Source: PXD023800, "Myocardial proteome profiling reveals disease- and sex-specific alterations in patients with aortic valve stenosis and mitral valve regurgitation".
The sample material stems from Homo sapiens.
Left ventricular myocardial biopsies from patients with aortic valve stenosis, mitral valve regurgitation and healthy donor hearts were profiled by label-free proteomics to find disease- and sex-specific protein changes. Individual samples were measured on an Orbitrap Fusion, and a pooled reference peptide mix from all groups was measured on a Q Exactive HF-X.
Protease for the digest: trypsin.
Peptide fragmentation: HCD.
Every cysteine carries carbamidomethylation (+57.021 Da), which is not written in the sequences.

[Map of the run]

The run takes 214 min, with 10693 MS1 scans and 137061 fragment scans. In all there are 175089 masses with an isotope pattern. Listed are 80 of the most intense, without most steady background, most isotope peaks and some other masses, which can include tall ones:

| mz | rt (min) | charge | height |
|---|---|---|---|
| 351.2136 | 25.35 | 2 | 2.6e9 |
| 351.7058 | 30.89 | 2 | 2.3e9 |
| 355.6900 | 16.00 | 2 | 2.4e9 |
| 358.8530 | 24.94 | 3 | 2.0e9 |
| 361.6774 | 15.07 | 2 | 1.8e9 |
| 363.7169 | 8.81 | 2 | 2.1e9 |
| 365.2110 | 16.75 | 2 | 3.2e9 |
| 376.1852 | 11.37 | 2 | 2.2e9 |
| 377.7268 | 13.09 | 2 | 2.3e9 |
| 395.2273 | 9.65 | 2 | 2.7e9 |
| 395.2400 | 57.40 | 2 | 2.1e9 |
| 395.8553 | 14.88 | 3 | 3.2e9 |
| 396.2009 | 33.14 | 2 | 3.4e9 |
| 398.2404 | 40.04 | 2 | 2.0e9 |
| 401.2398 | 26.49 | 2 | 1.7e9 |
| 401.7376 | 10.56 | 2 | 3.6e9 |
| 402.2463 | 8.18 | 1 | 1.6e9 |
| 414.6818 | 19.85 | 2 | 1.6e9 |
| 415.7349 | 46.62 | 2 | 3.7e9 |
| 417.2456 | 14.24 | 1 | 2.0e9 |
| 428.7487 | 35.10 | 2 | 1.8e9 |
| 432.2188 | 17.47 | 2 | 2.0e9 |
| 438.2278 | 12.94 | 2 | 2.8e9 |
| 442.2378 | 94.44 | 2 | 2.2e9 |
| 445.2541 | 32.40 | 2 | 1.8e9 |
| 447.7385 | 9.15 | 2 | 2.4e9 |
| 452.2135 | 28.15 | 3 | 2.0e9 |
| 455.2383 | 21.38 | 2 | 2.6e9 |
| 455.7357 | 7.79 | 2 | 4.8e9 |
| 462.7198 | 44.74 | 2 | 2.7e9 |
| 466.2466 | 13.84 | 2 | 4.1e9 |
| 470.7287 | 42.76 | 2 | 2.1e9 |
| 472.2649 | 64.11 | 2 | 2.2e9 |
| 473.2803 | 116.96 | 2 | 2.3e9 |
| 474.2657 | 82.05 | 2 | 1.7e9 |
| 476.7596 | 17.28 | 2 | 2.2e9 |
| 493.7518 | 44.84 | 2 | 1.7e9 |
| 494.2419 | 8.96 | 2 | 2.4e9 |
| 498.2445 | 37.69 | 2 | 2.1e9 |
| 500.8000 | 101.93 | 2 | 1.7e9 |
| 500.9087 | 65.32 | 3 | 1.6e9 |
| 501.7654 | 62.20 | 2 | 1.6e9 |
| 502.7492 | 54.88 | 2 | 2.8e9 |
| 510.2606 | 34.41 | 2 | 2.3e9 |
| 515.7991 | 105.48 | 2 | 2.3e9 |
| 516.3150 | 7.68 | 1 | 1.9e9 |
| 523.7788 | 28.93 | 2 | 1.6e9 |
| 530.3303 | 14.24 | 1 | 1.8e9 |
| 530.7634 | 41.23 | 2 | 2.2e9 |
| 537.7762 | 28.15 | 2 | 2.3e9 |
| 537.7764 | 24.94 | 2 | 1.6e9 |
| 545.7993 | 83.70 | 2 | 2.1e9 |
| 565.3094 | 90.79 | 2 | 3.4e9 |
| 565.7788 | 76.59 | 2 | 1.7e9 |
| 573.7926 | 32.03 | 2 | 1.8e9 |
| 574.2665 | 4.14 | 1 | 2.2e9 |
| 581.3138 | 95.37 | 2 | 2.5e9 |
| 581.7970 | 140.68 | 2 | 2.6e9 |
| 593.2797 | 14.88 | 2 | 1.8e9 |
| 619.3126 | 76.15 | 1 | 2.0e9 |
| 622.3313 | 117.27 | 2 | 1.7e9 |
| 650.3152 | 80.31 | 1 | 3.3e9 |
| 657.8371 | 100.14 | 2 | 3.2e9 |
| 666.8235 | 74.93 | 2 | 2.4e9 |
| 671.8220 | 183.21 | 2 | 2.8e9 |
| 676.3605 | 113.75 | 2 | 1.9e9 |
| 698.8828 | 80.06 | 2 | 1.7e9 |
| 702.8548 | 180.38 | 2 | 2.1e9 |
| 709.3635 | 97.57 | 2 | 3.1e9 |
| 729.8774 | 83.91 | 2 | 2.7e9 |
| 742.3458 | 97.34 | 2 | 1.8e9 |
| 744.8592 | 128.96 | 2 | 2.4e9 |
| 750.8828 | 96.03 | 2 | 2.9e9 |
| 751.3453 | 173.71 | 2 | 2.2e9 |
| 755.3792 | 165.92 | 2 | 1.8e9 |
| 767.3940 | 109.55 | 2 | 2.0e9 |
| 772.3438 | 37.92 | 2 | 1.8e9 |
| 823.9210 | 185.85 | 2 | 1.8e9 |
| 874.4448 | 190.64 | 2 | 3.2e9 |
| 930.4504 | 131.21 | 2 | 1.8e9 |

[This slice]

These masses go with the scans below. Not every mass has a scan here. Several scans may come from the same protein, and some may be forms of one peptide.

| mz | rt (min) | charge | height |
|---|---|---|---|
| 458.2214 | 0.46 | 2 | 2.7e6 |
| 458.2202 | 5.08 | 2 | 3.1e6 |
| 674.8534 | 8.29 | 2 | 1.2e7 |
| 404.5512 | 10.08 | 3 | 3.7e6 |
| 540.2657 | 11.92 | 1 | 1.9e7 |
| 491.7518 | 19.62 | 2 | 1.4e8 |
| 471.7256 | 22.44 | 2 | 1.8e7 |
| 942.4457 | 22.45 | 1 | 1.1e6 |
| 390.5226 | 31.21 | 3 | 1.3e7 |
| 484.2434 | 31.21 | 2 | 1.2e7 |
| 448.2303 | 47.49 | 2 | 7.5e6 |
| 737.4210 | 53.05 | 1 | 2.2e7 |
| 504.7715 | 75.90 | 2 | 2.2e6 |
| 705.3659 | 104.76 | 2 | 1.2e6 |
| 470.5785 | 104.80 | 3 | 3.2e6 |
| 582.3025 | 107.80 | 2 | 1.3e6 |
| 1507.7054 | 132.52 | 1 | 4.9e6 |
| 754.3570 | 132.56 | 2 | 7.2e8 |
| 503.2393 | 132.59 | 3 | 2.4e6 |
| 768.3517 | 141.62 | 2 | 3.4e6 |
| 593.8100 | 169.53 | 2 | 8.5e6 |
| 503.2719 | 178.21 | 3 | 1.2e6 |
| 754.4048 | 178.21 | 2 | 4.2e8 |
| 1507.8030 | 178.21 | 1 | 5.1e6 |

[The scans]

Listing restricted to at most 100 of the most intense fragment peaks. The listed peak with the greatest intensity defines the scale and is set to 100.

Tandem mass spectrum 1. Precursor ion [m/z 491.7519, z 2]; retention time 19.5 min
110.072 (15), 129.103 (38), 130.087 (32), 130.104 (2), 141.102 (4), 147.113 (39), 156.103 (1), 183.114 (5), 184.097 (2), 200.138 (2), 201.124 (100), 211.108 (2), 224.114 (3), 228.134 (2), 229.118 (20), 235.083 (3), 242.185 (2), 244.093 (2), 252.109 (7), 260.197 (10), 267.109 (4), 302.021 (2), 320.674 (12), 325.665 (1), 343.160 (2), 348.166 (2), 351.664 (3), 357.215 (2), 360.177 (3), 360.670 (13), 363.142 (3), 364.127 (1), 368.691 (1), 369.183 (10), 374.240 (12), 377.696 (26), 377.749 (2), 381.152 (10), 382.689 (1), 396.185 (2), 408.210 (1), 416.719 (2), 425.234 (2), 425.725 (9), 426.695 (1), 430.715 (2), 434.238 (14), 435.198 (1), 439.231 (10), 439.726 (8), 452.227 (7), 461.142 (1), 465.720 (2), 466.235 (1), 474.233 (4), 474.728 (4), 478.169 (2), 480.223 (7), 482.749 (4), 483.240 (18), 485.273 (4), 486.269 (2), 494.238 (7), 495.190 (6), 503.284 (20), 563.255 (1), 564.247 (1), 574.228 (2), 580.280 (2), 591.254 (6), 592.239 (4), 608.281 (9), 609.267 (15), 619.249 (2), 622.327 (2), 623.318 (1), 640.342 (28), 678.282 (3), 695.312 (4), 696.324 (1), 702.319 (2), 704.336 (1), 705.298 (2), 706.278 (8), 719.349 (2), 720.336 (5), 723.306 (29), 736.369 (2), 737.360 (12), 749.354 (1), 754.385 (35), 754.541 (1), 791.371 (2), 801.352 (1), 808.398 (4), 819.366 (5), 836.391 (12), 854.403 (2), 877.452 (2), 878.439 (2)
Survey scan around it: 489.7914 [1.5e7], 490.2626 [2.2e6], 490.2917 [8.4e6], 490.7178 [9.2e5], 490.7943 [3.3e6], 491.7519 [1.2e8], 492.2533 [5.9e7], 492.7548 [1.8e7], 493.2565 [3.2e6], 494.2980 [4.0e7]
Leading candidate: DLNHENLK (almost certain)
Explained peaks: {"Imm-H": 110.072, "y1-H2O": 129.103, "y1-NH3": 130.087, "y1-H2O 13C": 130.104, "y1": 147.113, "int LN-CO": 200.138, "a2": 201.124, "b2-H2O": 211.108, "int NH-CO": 224.114, "int LN": 228.134, "b2": 229.118, "y2-H2O": 242.185, "int EN": 244.093, "int NH": 252.109, "y2": 260.197, "int HE": 267.109, "y5++": 320.674, "b3": 343.160, "y3-NH3": 357.215, "int NHE-H2O": 363.142, "y6-H2O++": 368.691, "y6-NH3++": 369.183, "y3": 374.240, "y6++": 377.696, "int NHE": 381.152, "y7-H2O++": 425.234, "y7-NH3++": 425.725, "y7++": 434.238, "a4": 452.227, "b4": 480.223, "precursor-H2O++": 482.749, "precursor-NH3++": 483.240, "y4-H2O": 485.273, "int LNHE": 494.238, "y4": 503.284, "b5-H2O": 591.254, "b5-NH3": 592.239, "b5": 609.267, "y5-H2O": 622.327, "y5-NH3": 623.318, "y5": 640.342, "a6": 695.312, "b6-H2O": 705.298, "b6-NH3": 706.278, "b6": 723.306, "y6-H2O": 736.369, "y6-NH3": 737.360, "y6": 754.385, "a7": 808.398, "b7-NH3": 819.366, "b7": 836.391}

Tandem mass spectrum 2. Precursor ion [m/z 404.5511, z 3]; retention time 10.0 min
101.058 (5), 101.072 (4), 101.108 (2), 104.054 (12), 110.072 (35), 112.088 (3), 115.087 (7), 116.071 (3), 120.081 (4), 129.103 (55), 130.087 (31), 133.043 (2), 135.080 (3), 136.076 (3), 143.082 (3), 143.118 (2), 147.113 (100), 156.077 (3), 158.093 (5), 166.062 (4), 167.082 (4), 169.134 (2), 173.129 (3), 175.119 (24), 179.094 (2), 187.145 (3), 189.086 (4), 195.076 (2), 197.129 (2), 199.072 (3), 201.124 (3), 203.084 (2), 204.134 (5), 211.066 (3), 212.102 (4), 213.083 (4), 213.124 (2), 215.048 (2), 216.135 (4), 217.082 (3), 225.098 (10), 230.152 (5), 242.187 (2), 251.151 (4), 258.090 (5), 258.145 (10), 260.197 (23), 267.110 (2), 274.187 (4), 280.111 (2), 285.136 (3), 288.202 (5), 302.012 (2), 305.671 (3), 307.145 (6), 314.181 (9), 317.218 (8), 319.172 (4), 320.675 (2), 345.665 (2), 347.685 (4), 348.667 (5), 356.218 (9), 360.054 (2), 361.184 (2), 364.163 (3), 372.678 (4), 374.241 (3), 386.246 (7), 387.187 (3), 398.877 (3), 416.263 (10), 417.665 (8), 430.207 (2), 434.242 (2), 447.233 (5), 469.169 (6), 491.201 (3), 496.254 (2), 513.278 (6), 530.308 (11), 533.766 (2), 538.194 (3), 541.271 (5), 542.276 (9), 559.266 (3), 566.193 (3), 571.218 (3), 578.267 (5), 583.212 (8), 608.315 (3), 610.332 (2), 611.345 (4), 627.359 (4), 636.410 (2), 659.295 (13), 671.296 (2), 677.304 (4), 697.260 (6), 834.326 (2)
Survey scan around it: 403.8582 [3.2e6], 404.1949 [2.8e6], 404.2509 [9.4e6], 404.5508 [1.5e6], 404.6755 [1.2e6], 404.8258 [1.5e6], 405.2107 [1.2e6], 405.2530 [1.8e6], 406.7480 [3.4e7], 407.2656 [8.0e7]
Compared with scan 1, the neutral mass is about 229.14 Da heavier. The peaks in common include scan 1's y1, y2, y3, y5++ and y7++.
Leading candidate: KTDLNHENLK (almost certain)
Explained peaks: {"a1": 101.108, "Imm-H": 110.072, "y1-H2O": 129.103, "y1-NH3": 130.087, "y1": 147.113, "b2-NH3": 213.124, "b2": 230.152, "y2-H2O": 242.187, "y2": 260.197, "y5++": 320.675, "y3": 374.241, "precursor-NH3+++": 398.877, "y7++": 434.242, "y9-NH3++": 533.766, "y9++": 542.276}

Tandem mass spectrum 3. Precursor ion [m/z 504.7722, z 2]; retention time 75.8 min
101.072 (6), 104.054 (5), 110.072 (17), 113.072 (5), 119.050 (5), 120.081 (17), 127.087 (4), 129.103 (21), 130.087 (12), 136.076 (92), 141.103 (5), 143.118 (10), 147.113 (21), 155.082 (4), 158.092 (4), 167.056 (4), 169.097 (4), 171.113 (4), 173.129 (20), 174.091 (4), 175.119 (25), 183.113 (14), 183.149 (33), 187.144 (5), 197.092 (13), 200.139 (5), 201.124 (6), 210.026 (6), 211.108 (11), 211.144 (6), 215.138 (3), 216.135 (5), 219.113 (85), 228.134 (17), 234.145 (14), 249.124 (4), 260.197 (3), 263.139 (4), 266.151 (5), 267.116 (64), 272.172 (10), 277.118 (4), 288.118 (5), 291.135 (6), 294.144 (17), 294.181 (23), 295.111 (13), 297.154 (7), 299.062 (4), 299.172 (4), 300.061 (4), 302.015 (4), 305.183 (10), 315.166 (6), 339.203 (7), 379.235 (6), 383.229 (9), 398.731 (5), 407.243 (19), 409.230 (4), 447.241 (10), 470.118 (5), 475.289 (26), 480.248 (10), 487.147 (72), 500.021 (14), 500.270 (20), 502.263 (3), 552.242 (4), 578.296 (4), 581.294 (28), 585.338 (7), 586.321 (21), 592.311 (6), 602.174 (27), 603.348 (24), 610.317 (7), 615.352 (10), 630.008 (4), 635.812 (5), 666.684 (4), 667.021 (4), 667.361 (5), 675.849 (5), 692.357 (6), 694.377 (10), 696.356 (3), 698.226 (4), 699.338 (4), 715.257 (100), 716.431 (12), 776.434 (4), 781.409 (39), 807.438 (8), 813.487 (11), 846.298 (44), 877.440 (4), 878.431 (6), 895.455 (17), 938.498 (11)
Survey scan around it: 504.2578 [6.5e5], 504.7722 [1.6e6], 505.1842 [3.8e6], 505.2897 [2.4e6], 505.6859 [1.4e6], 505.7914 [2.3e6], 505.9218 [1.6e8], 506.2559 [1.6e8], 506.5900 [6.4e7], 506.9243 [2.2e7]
Leading candidate: LNSLTGEFK (almost certain)
Explained peaks: {"Imm-F": 120.081, "y1-H2O": 129.103, "y1-NH3": 130.087, "y1": 147.113, "a2": 200.139, "b2-NH3": 211.108, "b2": 228.134, "y2": 294.181, "b3-H2O": 297.154, "b3": 315.166, "y4": 480.248, "y5": 581.294, "b6": 586.321, "y6": 694.377, "y7": 781.409, "y8-H2O": 877.440, "y8-NH3": 878.431, "y8": 895.455}

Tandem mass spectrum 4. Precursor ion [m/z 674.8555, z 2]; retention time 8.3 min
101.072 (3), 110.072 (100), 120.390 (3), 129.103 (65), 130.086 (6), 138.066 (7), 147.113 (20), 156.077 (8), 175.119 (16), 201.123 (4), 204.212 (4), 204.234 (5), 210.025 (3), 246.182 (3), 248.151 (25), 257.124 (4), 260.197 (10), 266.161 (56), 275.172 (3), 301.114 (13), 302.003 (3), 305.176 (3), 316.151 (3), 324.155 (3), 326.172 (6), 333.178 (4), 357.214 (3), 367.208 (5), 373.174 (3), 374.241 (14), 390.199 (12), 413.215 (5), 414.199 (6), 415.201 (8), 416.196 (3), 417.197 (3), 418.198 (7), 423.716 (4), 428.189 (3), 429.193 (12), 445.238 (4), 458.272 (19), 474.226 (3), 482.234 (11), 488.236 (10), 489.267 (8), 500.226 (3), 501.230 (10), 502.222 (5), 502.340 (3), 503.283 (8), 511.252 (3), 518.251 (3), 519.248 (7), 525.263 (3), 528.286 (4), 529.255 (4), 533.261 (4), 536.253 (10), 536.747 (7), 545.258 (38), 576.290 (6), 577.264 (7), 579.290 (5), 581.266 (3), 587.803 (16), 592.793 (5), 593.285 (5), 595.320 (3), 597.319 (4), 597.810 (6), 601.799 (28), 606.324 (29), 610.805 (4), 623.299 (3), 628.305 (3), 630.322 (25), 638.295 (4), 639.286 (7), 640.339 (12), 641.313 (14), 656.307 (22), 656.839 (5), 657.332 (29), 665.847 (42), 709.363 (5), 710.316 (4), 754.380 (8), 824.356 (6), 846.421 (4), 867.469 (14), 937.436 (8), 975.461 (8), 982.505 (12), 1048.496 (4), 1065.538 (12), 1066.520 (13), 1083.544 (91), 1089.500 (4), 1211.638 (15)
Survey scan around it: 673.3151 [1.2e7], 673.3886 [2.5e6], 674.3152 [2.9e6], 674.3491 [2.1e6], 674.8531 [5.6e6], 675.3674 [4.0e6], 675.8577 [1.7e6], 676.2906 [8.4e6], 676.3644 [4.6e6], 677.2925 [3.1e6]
Relative to scan 2, the neutral mass is about 137.06 Da heavier. Recurring here: scan 2's y1, y2 and y3. Moved by the same mass: that scan's b2 to 367.208 (b3 here).
Leading candidate: HKTDLNHENLK (almost certain)
Explained peaks: {"Imm-H": 110.072, "y1-H2O": 129.103, "y1-NH3": 130.086, "y1": 147.113, "b2-H2O": 248.151, "y2": 260.197, "b2": 266.161, "y3-NH3": 357.214, "b3": 367.208, "y3": 374.241, "b7-NH3++": 415.201, "b7++": 423.716, "b4": 482.234, "b8++": 488.236, "y4": 503.283, "b9-H2O++": 536.253, "b9-NH3++": 536.747, "b9++": 545.258, "b10-H2O++": 592.793, "b10-NH3++": 593.285, "b5": 595.320, "y10-H2O++": 597.319, "y10-NH3++": 597.810, "b10++": 601.799, "y10++": 606.324, "y5": 640.339, "precursor-H2O++": 665.847, "b6": 709.363, "y6": 754.380, "b7": 846.421, "y7": 867.469, "b8": 975.461, "y9-H2O": 1065.538, "y9-NH3": 1066.520, "y9": 1083.544, "b9": 1089.500, "y10": 1211.638}

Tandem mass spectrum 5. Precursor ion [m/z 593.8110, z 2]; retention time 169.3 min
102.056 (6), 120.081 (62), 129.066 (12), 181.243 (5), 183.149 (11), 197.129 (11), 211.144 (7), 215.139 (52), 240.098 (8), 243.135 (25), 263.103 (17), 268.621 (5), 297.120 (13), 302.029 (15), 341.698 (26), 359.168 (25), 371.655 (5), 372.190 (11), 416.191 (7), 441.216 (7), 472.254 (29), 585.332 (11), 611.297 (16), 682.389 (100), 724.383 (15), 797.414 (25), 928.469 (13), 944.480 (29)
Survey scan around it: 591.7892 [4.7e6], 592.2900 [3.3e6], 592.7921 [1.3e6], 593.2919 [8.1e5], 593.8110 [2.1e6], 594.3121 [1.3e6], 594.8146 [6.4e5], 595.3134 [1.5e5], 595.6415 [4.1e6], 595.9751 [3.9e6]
Leading candidate: ELFDPIISD(-18.01)R (about even) / ELFDPIIS(-18.01)DR (less likely)
These differ only in where the modification sits.
Explained peaks under the best match: {"a1": 102.056, "Imm-F": 120.081, "int PI-CO": 183.149, "int PI": 211.144, "a2": 215.139, "b2": 243.135, "int FD": 263.103, "y6++": 341.698, "y3": 359.168, "b3-H2O": 372.190, "y4": 472.254, "y5": 585.332, "y6": 682.389, "y7": 797.414, "y8": 944.480}

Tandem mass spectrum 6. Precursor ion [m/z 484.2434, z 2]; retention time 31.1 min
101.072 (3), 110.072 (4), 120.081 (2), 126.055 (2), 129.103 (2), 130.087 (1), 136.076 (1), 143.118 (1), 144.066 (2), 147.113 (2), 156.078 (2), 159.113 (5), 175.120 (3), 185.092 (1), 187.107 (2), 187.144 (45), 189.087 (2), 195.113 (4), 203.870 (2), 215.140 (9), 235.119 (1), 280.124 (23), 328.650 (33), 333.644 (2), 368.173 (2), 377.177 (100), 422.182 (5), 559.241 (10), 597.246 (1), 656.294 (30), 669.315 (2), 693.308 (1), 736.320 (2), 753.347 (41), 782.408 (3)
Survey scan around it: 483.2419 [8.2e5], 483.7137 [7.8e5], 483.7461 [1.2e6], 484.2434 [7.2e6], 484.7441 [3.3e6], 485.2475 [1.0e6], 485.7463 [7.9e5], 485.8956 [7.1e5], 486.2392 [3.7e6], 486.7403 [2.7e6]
Leading candidate: TLPPHCSR (almost certain)
Explained peaks: {"Imm-H": 110.072, "y1": 175.120, "a2": 187.144, "int PP": 195.113, "b2": 215.140, "int PH": 235.119, "y4++": 280.124, "y5++": 328.650, "y6-H2O++": 368.173, "y6++": 377.177, "y3": 422.182, "y4": 559.241, "y5": 656.294, "y6-NH3": 736.320, "y6": 753.347}

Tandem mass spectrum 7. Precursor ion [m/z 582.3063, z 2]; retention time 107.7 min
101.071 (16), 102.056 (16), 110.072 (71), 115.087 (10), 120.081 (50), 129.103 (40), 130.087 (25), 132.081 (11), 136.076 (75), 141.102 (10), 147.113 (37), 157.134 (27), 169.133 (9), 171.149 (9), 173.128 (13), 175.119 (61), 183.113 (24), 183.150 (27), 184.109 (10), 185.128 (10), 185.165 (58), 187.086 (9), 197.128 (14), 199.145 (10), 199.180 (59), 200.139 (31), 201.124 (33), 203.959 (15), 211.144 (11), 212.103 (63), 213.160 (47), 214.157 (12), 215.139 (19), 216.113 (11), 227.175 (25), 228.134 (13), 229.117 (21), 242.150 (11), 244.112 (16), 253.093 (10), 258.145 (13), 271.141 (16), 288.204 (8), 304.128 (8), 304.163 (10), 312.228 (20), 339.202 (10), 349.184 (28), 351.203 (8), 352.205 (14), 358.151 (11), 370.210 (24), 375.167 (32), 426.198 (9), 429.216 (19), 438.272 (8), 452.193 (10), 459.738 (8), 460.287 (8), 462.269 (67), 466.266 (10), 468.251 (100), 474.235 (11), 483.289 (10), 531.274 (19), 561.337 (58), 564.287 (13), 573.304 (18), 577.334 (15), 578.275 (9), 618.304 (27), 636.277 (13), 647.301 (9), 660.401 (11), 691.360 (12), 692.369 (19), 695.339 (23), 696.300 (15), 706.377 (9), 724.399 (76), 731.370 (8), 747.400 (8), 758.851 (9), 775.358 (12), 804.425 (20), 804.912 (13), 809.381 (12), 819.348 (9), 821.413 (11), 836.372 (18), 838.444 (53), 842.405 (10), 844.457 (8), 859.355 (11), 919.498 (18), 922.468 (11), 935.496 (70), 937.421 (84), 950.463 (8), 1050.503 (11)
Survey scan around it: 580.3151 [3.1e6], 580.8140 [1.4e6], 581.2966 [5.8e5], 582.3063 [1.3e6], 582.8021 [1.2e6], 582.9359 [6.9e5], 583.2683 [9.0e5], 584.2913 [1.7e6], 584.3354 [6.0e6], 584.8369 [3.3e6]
Leading candidate: LDPNYVLSSR (almost certain)
Explained peaks: {"Imm-Y": 136.076, "y1": 175.119, "a2": 201.124, "b2": 229.117, "y3": 349.184, "int PNY": 375.167, "y8-NH3++": 459.738, "y4": 462.269, "y8++": 468.251, "int PNYV": 474.235, "y5": 561.337, "precursor-H2O++": 573.304, "y6": 724.399, "y7-NH3": 821.413, "y7": 838.444, "y8": 935.496}

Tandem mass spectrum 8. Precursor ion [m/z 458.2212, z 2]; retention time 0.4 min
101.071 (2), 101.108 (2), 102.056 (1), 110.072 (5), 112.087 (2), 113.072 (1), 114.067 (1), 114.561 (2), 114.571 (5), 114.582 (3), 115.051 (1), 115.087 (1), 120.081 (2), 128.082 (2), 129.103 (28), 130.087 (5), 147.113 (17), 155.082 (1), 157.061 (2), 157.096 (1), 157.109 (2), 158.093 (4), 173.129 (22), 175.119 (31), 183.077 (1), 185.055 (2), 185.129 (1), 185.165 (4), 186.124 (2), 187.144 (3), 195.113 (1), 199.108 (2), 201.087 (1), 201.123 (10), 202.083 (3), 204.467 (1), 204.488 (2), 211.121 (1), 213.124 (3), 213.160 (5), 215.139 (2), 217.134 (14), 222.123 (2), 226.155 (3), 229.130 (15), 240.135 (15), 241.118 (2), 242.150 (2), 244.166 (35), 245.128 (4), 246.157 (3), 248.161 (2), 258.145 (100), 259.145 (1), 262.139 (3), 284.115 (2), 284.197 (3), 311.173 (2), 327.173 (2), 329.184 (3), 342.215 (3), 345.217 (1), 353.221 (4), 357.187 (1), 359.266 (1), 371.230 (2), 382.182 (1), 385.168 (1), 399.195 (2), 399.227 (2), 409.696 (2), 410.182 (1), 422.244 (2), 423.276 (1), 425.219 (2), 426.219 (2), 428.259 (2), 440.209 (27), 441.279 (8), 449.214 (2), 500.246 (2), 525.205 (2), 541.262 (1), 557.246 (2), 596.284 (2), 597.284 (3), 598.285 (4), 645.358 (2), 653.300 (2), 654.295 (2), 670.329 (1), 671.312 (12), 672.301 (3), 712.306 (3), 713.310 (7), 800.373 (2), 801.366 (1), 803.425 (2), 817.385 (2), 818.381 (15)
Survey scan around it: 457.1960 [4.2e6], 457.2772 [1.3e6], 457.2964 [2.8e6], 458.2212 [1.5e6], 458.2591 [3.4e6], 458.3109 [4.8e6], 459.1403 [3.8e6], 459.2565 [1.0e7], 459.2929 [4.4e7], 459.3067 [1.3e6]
Leading candidate: PFGNTHN(+0.98)K (almost certain)
Explained peaks: {"Imm-K": 101.108, "Imm-H": 110.072, "Imm-F": 120.081, "y1-H2O": 129.103, "y1-NH3": 130.087, "y1": 147.113, "a2": 217.134, "b2": 245.128, "y2": 262.139, "b7++": 385.168, "y3": 399.195, "y7++": 409.696, "precursor-H2O++": 449.214, "y4": 500.246, "y5-H2O": 596.284, "y6-H2O": 653.300, "b6": 654.295, "y6": 671.312, "y7-H2O": 800.373, "y7": 818.381}

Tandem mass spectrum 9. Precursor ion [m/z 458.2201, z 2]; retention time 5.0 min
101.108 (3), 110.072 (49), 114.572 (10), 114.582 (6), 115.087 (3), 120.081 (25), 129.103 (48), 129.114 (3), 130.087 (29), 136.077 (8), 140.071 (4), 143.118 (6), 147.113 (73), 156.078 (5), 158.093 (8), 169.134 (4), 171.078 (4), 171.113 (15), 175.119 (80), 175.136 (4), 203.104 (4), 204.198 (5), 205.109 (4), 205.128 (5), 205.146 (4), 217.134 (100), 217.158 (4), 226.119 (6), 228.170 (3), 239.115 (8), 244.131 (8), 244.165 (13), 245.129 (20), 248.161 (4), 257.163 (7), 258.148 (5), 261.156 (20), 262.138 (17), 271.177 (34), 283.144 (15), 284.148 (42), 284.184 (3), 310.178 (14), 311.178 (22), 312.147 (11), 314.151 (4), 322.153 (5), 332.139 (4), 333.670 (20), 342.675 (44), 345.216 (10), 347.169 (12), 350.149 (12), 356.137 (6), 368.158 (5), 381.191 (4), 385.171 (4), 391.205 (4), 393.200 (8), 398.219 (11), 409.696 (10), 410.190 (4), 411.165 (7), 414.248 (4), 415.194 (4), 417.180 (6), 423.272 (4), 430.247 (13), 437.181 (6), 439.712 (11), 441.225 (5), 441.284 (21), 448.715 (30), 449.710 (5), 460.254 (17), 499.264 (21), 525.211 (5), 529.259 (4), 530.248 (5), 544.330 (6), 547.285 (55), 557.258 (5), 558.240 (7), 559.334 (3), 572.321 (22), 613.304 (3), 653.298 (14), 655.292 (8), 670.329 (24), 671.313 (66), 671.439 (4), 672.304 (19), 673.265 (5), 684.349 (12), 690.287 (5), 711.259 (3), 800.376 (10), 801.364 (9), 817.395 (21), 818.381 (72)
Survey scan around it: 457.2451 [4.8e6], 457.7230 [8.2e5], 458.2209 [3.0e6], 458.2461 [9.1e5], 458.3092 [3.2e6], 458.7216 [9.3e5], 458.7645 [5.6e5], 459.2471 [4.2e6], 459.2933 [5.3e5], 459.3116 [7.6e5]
Same precursor as scan 8, but 5 min later. A modification may sit on another residue here, which would move the fragments between the two sites. The peaks in common include that scan's b2, b7++, y1, y6, y7 and y7++.
Leading candidate: PFGN(+0.98)THNK (highly likely)
Explained peaks: {"Imm-K": 101.108, "Imm-H": 110.072, "Imm-F": 120.081, "y1-H2O": 129.103, "y1-NH3": 130.087, "y1": 147.113, "a2": 217.134, "y2-NH3": 244.131, "b2": 245.129, "y2": 261.156, "y3-NH3": 381.191, "b7++": 385.171, "y3": 398.219, "y7++": 409.696, "int GN(+0.98)TH": 411.165, "b4": 417.180, "precursor-NH3++": 449.710, "y4": 499.264, "y6-H2O": 653.298, "b6": 655.292, "y6": 671.313, "y7-H2O": 800.376, "y7-NH3": 801.364, "y7": 818.381}

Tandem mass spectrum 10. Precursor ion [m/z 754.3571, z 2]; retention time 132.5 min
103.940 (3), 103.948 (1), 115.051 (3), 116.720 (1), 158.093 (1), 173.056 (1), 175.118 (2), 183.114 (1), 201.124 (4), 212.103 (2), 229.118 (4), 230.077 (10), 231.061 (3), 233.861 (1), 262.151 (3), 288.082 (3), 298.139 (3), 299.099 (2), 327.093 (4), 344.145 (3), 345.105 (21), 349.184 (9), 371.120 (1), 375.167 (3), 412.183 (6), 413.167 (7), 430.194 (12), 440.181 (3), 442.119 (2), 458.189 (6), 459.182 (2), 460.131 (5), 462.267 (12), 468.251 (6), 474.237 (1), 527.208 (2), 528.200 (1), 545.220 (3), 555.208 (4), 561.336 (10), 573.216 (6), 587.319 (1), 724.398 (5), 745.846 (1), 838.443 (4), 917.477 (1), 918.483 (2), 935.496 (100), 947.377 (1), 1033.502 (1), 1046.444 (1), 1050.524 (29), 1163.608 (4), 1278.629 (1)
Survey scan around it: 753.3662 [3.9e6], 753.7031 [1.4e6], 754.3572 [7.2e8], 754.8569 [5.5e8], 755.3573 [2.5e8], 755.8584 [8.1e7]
Against scan 7, this peptide measures about 344.10 Da heavier. Recurring here: that scan's y1, y3, y4, y5, y6, y7, y8 and y8++. Shifted by that mass: scan 7's b2 to 573.216 (b6 here).
Leading candidate: GGDDLDPNYVLSSR (almost certain)
Explained peaks: {"b2": 115.051, "y1-NH3": 158.093, "int GD": 173.056, "y1": 175.118, "int LS-H2O": 183.114, "int LS": 201.124, "int PN": 212.103, "int DL": 229.118, "b3": 230.077, "int DD": 231.061, "y2": 262.151, "int GDD": 288.082, "b4-H2O": 327.093, "int DDL": 344.145, "b4": 345.105, "y3": 349.184, "int PNY": 375.167, "a5": 430.194, "b5-H2O": 440.181, "b5": 458.189, "y4": 462.267, "y8++": 468.251, "int PNYV": 474.237, "a6": 545.220, "b6-H2O": 555.208, "y5": 561.336, "b6": 573.216, "int PNYVL": 587.319, "y6": 724.398, "precursor-NH3++": 745.846, "y7": 838.443, "y8-H2O": 917.477, "y8": 935.496, "b9": 947.377, "y9-NH3": 1033.502, "b10": 1046.444, "y9": 1050.524, "y10": 1163.608, "y11": 1278.629}

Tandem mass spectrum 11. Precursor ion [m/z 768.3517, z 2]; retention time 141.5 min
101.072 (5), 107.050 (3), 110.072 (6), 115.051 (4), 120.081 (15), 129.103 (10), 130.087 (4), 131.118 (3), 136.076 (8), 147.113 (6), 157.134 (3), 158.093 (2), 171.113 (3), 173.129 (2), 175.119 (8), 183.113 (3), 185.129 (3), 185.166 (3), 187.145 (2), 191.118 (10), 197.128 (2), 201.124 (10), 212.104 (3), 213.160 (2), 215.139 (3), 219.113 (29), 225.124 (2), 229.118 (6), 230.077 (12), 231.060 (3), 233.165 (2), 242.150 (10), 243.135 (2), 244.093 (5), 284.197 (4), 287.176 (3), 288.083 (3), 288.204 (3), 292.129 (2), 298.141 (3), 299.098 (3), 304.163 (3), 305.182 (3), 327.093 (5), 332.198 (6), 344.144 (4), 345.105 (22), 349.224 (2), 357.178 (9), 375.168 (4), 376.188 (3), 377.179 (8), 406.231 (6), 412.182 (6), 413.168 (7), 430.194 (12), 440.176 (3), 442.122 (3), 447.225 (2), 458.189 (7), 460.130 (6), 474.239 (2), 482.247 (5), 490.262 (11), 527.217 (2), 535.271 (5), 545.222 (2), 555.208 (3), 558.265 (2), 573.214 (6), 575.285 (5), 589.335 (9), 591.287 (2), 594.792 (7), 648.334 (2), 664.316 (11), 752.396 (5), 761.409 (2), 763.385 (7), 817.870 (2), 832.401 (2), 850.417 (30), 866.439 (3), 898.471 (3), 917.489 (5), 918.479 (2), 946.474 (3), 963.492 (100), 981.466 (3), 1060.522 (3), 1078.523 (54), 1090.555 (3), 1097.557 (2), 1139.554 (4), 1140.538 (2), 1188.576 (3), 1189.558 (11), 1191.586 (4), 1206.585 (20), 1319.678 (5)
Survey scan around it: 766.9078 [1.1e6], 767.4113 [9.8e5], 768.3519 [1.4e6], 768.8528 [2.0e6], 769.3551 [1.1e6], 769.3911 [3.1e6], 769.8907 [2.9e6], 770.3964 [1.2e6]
Leading candidate: GGDDLDPNYVLSS(+27.99)R (about even) / GGDDLDPNYVLS(+27.99)SR (about even)
These differ only in where the modification sits.
Explained peaks under the best match: {"b2": 115.051, "Imm-Y": 136.076, "y1-NH3": 158.093, "int LS-CO": 173.129, "y1": 175.119, "int LS-H2O": 183.113, "int VL-CO": 185.166, "int LS": 201.124, "int PN": 212.104, "int VL": 213.160, "int DL": 229.118, "b3": 230.077, "int DD": 231.060, "int GDD": 288.083, "b4-H2O": 327.093, "int DDL": 344.144, "b4": 345.105, "int PNY": 375.168, "y3": 377.179, "a5": 430.194, "b5-H2O": 440.176, "b5": 458.189, "int PNYV": 474.239, "y8++": 482.247, "y4": 490.262, "a6": 545.222, "b6-H2O": 555.208, "b6": 573.214, "y5": 589.335, "y6": 752.396, "y7": 866.439, "y8-NH3": 946.474, "y8": 963.492, "y9": 1078.523}

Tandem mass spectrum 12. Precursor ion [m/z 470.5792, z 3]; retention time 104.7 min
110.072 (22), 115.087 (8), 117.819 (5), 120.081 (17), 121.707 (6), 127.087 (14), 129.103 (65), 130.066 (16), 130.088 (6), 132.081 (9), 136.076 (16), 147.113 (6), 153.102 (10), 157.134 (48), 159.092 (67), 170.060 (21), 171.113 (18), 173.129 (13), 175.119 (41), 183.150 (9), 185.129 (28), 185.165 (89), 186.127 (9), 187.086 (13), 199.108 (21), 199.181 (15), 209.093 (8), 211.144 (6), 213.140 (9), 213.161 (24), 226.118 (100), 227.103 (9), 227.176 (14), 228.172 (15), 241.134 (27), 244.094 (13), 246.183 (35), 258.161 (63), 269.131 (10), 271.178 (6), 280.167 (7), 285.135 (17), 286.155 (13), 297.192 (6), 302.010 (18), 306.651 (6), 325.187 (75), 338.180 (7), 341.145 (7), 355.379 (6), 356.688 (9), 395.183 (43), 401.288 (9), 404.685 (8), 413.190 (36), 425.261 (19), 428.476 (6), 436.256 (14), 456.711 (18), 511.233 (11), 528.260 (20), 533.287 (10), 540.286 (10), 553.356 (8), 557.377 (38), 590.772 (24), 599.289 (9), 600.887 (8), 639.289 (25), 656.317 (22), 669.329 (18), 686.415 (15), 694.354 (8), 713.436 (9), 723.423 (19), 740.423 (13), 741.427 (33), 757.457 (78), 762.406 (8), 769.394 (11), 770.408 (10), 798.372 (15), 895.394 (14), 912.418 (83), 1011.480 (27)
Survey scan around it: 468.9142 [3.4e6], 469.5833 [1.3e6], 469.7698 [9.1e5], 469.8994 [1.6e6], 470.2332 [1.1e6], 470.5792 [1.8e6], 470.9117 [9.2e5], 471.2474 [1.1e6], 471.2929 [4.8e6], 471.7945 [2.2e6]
Leading candidate: LVWVNEEDHLR (almost certain)
Explained peaks: {"Imm-H": 110.072, "Imm-W": 159.092, "y1": 175.119, "a2": 185.165, "b2": 213.161, "y2-NH3": 271.178, "y3": 425.261, "y7++": 456.711, "y4": 540.286, "y9-NH3++": 590.772, "y9++": 599.289, "y5": 669.329, "y6": 798.372, "y7-NH3": 895.394, "y7": 912.418, "y8": 1011.480}

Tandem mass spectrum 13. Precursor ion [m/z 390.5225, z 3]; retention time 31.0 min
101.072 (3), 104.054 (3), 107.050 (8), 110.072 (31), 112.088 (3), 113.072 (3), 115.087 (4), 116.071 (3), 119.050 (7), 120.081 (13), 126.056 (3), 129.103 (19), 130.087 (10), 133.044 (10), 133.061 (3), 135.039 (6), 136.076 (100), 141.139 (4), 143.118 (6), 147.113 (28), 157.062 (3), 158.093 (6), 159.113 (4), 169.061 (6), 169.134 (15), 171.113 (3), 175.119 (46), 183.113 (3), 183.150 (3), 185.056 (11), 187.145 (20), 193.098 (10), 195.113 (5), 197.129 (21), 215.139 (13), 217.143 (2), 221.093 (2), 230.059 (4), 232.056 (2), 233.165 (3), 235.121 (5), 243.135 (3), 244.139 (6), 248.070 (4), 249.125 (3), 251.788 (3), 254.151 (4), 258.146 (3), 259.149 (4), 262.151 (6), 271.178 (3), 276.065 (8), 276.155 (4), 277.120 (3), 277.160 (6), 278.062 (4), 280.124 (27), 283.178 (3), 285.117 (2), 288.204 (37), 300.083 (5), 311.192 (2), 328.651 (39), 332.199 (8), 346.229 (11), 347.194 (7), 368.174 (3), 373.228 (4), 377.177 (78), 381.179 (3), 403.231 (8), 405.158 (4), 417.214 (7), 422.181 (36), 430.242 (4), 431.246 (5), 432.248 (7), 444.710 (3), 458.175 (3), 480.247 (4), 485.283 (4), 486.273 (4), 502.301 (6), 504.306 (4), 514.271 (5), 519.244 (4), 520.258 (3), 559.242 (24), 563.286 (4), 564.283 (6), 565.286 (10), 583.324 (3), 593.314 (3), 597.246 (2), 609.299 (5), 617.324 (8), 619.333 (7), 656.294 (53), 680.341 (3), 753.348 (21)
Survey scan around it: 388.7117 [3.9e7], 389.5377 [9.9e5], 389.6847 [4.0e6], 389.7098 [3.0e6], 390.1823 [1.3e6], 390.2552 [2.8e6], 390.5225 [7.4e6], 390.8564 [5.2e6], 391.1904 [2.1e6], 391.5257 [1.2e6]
Against scan 6, the neutral mass is about 202.07 Da heavier. The two peak together, so the shorter may have broken off the longer in the ion source. Recurring here: scan 6's y1, y3, y4, y4++, y5, y5++, y6 and y6++. Shifted by that mass: that scan's b2 to 417.214 (b4 here).
Leading candidate: GYT(-18.01)LPPHCSR (highly likely)
Explained peaks: {"Imm-H": 110.072, "Imm-R-NH3": 112.088, "Imm-C(cam)": 133.044, "Imm-Y": 136.076, "y1-NH3": 158.093, "int T(-18.01)L-CO": 169.134, "y1": 175.119, "a2": 193.098, "int PP": 195.113, "int T(-18.01)L": 197.129, "b2": 221.093, "int CS-H2O": 230.059, "int PH": 235.121, "y2-H2O": 244.139, "int CS": 248.070, "y2": 262.151, "y4++": 280.124, "y5++": 328.651, "y6-H2O++": 368.174, "y6++": 377.177, "y3-NH3": 405.158, "b4": 417.214, "y3": 422.181, "a5": 486.273, "b5": 514.271, "y4": 559.242, "b6-H2O": 593.314, "y5": 656.294, "y6": 753.348}

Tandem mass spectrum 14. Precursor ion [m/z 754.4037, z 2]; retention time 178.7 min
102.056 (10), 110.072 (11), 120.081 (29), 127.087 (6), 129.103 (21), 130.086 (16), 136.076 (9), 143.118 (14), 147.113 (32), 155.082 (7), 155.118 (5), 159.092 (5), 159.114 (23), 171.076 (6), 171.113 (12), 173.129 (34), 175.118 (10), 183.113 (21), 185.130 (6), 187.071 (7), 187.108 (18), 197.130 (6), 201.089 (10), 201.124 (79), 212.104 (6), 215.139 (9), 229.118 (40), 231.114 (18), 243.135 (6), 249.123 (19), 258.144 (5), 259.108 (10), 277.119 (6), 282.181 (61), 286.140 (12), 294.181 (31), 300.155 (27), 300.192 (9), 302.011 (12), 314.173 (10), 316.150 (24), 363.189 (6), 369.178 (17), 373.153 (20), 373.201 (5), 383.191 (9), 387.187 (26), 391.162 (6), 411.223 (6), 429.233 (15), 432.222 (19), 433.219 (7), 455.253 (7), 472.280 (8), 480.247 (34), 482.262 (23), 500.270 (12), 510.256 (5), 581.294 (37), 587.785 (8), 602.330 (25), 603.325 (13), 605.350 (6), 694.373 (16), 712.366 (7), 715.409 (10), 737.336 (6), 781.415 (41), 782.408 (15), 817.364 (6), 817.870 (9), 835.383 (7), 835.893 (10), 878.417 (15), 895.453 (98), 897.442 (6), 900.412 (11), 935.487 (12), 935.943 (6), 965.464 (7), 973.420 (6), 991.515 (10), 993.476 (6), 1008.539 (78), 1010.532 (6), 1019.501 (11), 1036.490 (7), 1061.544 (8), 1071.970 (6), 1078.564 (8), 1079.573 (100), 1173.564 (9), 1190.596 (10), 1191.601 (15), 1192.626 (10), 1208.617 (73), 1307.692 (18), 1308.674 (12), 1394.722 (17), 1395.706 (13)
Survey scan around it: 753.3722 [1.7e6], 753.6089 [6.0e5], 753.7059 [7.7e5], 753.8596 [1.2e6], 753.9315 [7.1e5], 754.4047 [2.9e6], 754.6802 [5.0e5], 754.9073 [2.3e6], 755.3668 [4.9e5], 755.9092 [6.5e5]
Against scan 3, the neutral mass is about 499.26 Da heavier. The peaks in common include that scan's y1, y2, y4, y5, y6, y7 and y8.
Leading candidate: LSVEALNSLTGEFK (almost certain)
Explained peaks: {"Imm-E": 102.056, "Imm-F": 120.081, "y1-H2O": 129.103, "y1-NH3": 130.086, "y1": 147.113, "int SV-CO": 159.114, "a2": 173.129, "b2-H2O": 183.113, "int AL": 185.130, "int GE": 187.071, "int SV": 187.108, "int LT-H2O": 197.130, "int EA": 201.089, "b2": 201.124, "int LT": 215.139, "int VE": 229.118, "b3-H2O": 282.181, "y2": 294.181, "int VEA": 300.155, "b3": 300.192, "int EAL": 314.173, "int SVE": 316.150, "int SVEA": 387.187, "b4-H2O": 411.223, "b4": 429.233, "a5": 472.280, "y4": 480.247, "b5-H2O": 482.262, "b5": 500.270, "y5": 581.294, "y6": 694.373, "y7": 781.415, "y8-NH3": 878.417, "y8": 895.453, "y9-NH3": 991.515, "y9": 1008.539, "y10": 1079.573, "y11-H2O": 1190.596, "y11-NH3": 1191.601, "y11": 1208.617, "y12": 1307.692, "y13": 1394.722}
Another precursor seems to contribute: EFNAETFTFHADICTLSEK/3 at m/z 754.01, with b2 277.119, y3 363.189, b3 391.162, y8 965.464, y10 1173.564

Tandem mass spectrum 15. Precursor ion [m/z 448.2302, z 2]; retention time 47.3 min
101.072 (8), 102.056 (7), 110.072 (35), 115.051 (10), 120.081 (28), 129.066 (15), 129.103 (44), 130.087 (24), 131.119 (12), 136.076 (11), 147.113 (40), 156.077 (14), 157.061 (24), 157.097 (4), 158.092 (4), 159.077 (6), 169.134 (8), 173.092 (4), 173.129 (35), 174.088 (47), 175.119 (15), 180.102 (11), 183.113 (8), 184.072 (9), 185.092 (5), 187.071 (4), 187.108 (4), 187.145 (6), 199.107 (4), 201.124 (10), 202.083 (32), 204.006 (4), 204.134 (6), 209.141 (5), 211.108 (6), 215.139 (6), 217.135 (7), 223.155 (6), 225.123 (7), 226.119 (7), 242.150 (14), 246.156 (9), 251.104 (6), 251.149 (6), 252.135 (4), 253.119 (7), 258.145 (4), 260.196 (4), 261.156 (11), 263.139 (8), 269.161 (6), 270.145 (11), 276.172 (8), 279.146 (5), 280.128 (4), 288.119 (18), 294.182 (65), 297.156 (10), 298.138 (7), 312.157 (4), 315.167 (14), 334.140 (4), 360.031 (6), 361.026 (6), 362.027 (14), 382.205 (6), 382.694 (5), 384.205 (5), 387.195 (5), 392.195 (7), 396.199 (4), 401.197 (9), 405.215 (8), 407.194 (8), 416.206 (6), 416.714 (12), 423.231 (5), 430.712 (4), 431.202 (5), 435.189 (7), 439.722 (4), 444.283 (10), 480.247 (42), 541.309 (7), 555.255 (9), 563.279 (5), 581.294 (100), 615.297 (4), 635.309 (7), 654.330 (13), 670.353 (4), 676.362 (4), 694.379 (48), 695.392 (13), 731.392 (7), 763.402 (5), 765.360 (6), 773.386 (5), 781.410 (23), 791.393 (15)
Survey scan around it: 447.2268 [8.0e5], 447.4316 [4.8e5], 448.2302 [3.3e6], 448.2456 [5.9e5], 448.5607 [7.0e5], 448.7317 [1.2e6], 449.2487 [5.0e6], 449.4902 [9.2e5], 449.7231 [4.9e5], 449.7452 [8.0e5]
Against scan 3, the neutral mass is about 113.08 Da lighter. Recurring here: that scan's y1, y2, y4, y5, y6 and y7. Moved by the same mass: that scan's b3 to 202.083 (b2 here).
Leading candidate: NSLTGEFK (almost certain)
Explained peaks: {"Imm-E": 102.056, "Imm-F": 120.081, "y1-H2O": 129.103, "y1-NH3": 130.087, "y1": 147.113, "int TG": 159.077, "int SL-CO": 173.129, "a2": 174.088, "int SL-H2O": 183.113, "b2-H2O": 184.072, "int GE": 187.071, "int LT-CO": 187.145, "int SL": 201.124, "b2": 202.083, "int LT": 215.139, "y2-H2O": 276.172, "int TGE": 288.119, "y2": 294.182, "b3-H2O": 297.156, "b3-NH3": 298.138, "b3": 315.167, "int GEF": 334.140, "y7-H2O++": 382.205, "y7-NH3++": 382.694, "y3-H2O": 405.215, "int TGEF": 435.189, "precursor-NH3++": 439.722, "y4": 480.247, "y5-H2O": 563.279, "y5": 581.294, "y6-H2O": 676.362, "y6": 694.379, "y7-H2O": 763.402, "y7": 781.410}

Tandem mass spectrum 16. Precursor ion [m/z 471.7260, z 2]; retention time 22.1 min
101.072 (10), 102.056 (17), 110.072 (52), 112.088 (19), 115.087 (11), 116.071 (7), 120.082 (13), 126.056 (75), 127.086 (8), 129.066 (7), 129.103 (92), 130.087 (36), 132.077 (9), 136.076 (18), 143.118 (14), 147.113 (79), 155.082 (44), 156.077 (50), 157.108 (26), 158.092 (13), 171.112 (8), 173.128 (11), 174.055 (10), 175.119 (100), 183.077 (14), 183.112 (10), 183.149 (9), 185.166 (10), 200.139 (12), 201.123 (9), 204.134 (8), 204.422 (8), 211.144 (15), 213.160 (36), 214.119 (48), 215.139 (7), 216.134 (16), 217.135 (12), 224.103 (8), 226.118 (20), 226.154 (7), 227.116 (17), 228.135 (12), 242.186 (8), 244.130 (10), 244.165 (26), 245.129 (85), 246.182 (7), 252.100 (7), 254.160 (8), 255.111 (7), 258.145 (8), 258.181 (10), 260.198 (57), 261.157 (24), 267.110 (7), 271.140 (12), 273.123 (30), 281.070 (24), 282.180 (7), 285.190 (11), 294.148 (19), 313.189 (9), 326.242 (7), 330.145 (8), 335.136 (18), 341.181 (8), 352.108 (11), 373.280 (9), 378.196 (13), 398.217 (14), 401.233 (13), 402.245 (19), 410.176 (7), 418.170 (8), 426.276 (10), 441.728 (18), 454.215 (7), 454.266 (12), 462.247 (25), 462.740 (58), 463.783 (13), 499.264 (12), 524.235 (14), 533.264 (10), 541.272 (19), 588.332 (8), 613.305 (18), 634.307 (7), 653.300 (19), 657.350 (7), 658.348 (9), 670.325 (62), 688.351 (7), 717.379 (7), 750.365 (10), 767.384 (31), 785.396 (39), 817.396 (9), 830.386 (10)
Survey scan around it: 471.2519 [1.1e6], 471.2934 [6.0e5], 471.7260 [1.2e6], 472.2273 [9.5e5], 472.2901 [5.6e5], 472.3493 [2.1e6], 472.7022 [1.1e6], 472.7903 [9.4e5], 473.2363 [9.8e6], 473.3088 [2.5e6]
Relative to scan 9, the neutral mass is about 27.01 Da heavier. Shared peaks include that scan's y1, y2, y3 and y4.
Leading candidate: (+27.99)-PFGNTHNK (highly likely)
Explained peaks: {"Imm-H": 110.072, "Imm-F": 120.082, "b1": 126.056, "y1-H2O": 129.103, "y1-NH3": 130.087, "y1": 147.113, "y2-NH3": 244.130, "a2": 245.129, "b2-H2O": 255.111, "y2": 261.157, "b2": 273.123, "b3": 330.145, "y3": 398.217, "y4": 499.264, "y5": 613.305, "y6-NH3": 653.300, "y6": 670.325, "y7": 817.396}

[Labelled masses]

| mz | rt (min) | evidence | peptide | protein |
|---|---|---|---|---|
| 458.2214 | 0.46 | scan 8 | PFGNTHN(+0.98)K | CKM |
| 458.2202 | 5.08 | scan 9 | PFGN(+0.98)THNK | CKM |
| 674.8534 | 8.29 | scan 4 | HKTDLNHENLK | CKM |
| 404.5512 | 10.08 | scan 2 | KTDLNHENLK | CKM |
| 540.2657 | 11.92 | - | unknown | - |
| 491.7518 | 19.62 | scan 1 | DLNHENLK | CKM |
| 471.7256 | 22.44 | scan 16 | (+27.99)-PFGNTHNK | CKM |
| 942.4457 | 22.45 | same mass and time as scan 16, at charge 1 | (+27.99)-PFGNTHNK | CKM |
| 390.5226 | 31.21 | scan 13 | GYT(-18.01)LPPHCSR | CKM |
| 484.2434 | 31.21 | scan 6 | TLPPHCSR | CKM |
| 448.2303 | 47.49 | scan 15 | NSLTGEFK | CKM |
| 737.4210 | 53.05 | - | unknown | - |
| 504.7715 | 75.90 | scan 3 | LNSLTGEFK | CKM |
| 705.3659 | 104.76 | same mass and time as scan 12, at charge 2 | LVWVNEEDHLR | CKM (or a close relative) |
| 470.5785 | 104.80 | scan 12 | LVWVNEEDHLR | CKM (or a close relative) |
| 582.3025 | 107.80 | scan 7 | LDPNYVLSSR | CKM (or a close relative) |
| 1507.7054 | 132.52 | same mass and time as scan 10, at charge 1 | GGDDLDPNYVLSSR | CKM (or a close relative) |
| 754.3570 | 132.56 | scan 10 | GGDDLDPNYVLSSR | CKM (or a close relative) |
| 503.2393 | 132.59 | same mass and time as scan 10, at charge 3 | GGDDLDPNYVLSSR | CKM (or a close relative) |
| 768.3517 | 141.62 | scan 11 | GGDDLDPNYVLSS(+27.99)R (site uncertain) | CKM (or a close relative) |
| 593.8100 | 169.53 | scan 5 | ELFDPIISD(-18.01)R (site uncertain) | CKM |
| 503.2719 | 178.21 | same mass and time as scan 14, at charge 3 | LSVEALNSLTGEFK | CKM |
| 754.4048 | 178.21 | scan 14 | LSVEALNSLTGEFK | CKM |
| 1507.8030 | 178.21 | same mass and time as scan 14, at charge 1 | LSVEALNSLTGEFK | CKM |

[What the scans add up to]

- Scans 1, 2, 3, 4, 5, 6, 7, 8, 9, 10, 11, 12, 13, 14, 15 and 16: 13 peptides of Creatine kinase M-type (CKM, P06732). These scans cover residues 2-9, 87-96, 106-130, 139-148, 157-170 and 226-236 of its 381 residues. 3 of the peptides could also come from a close relative.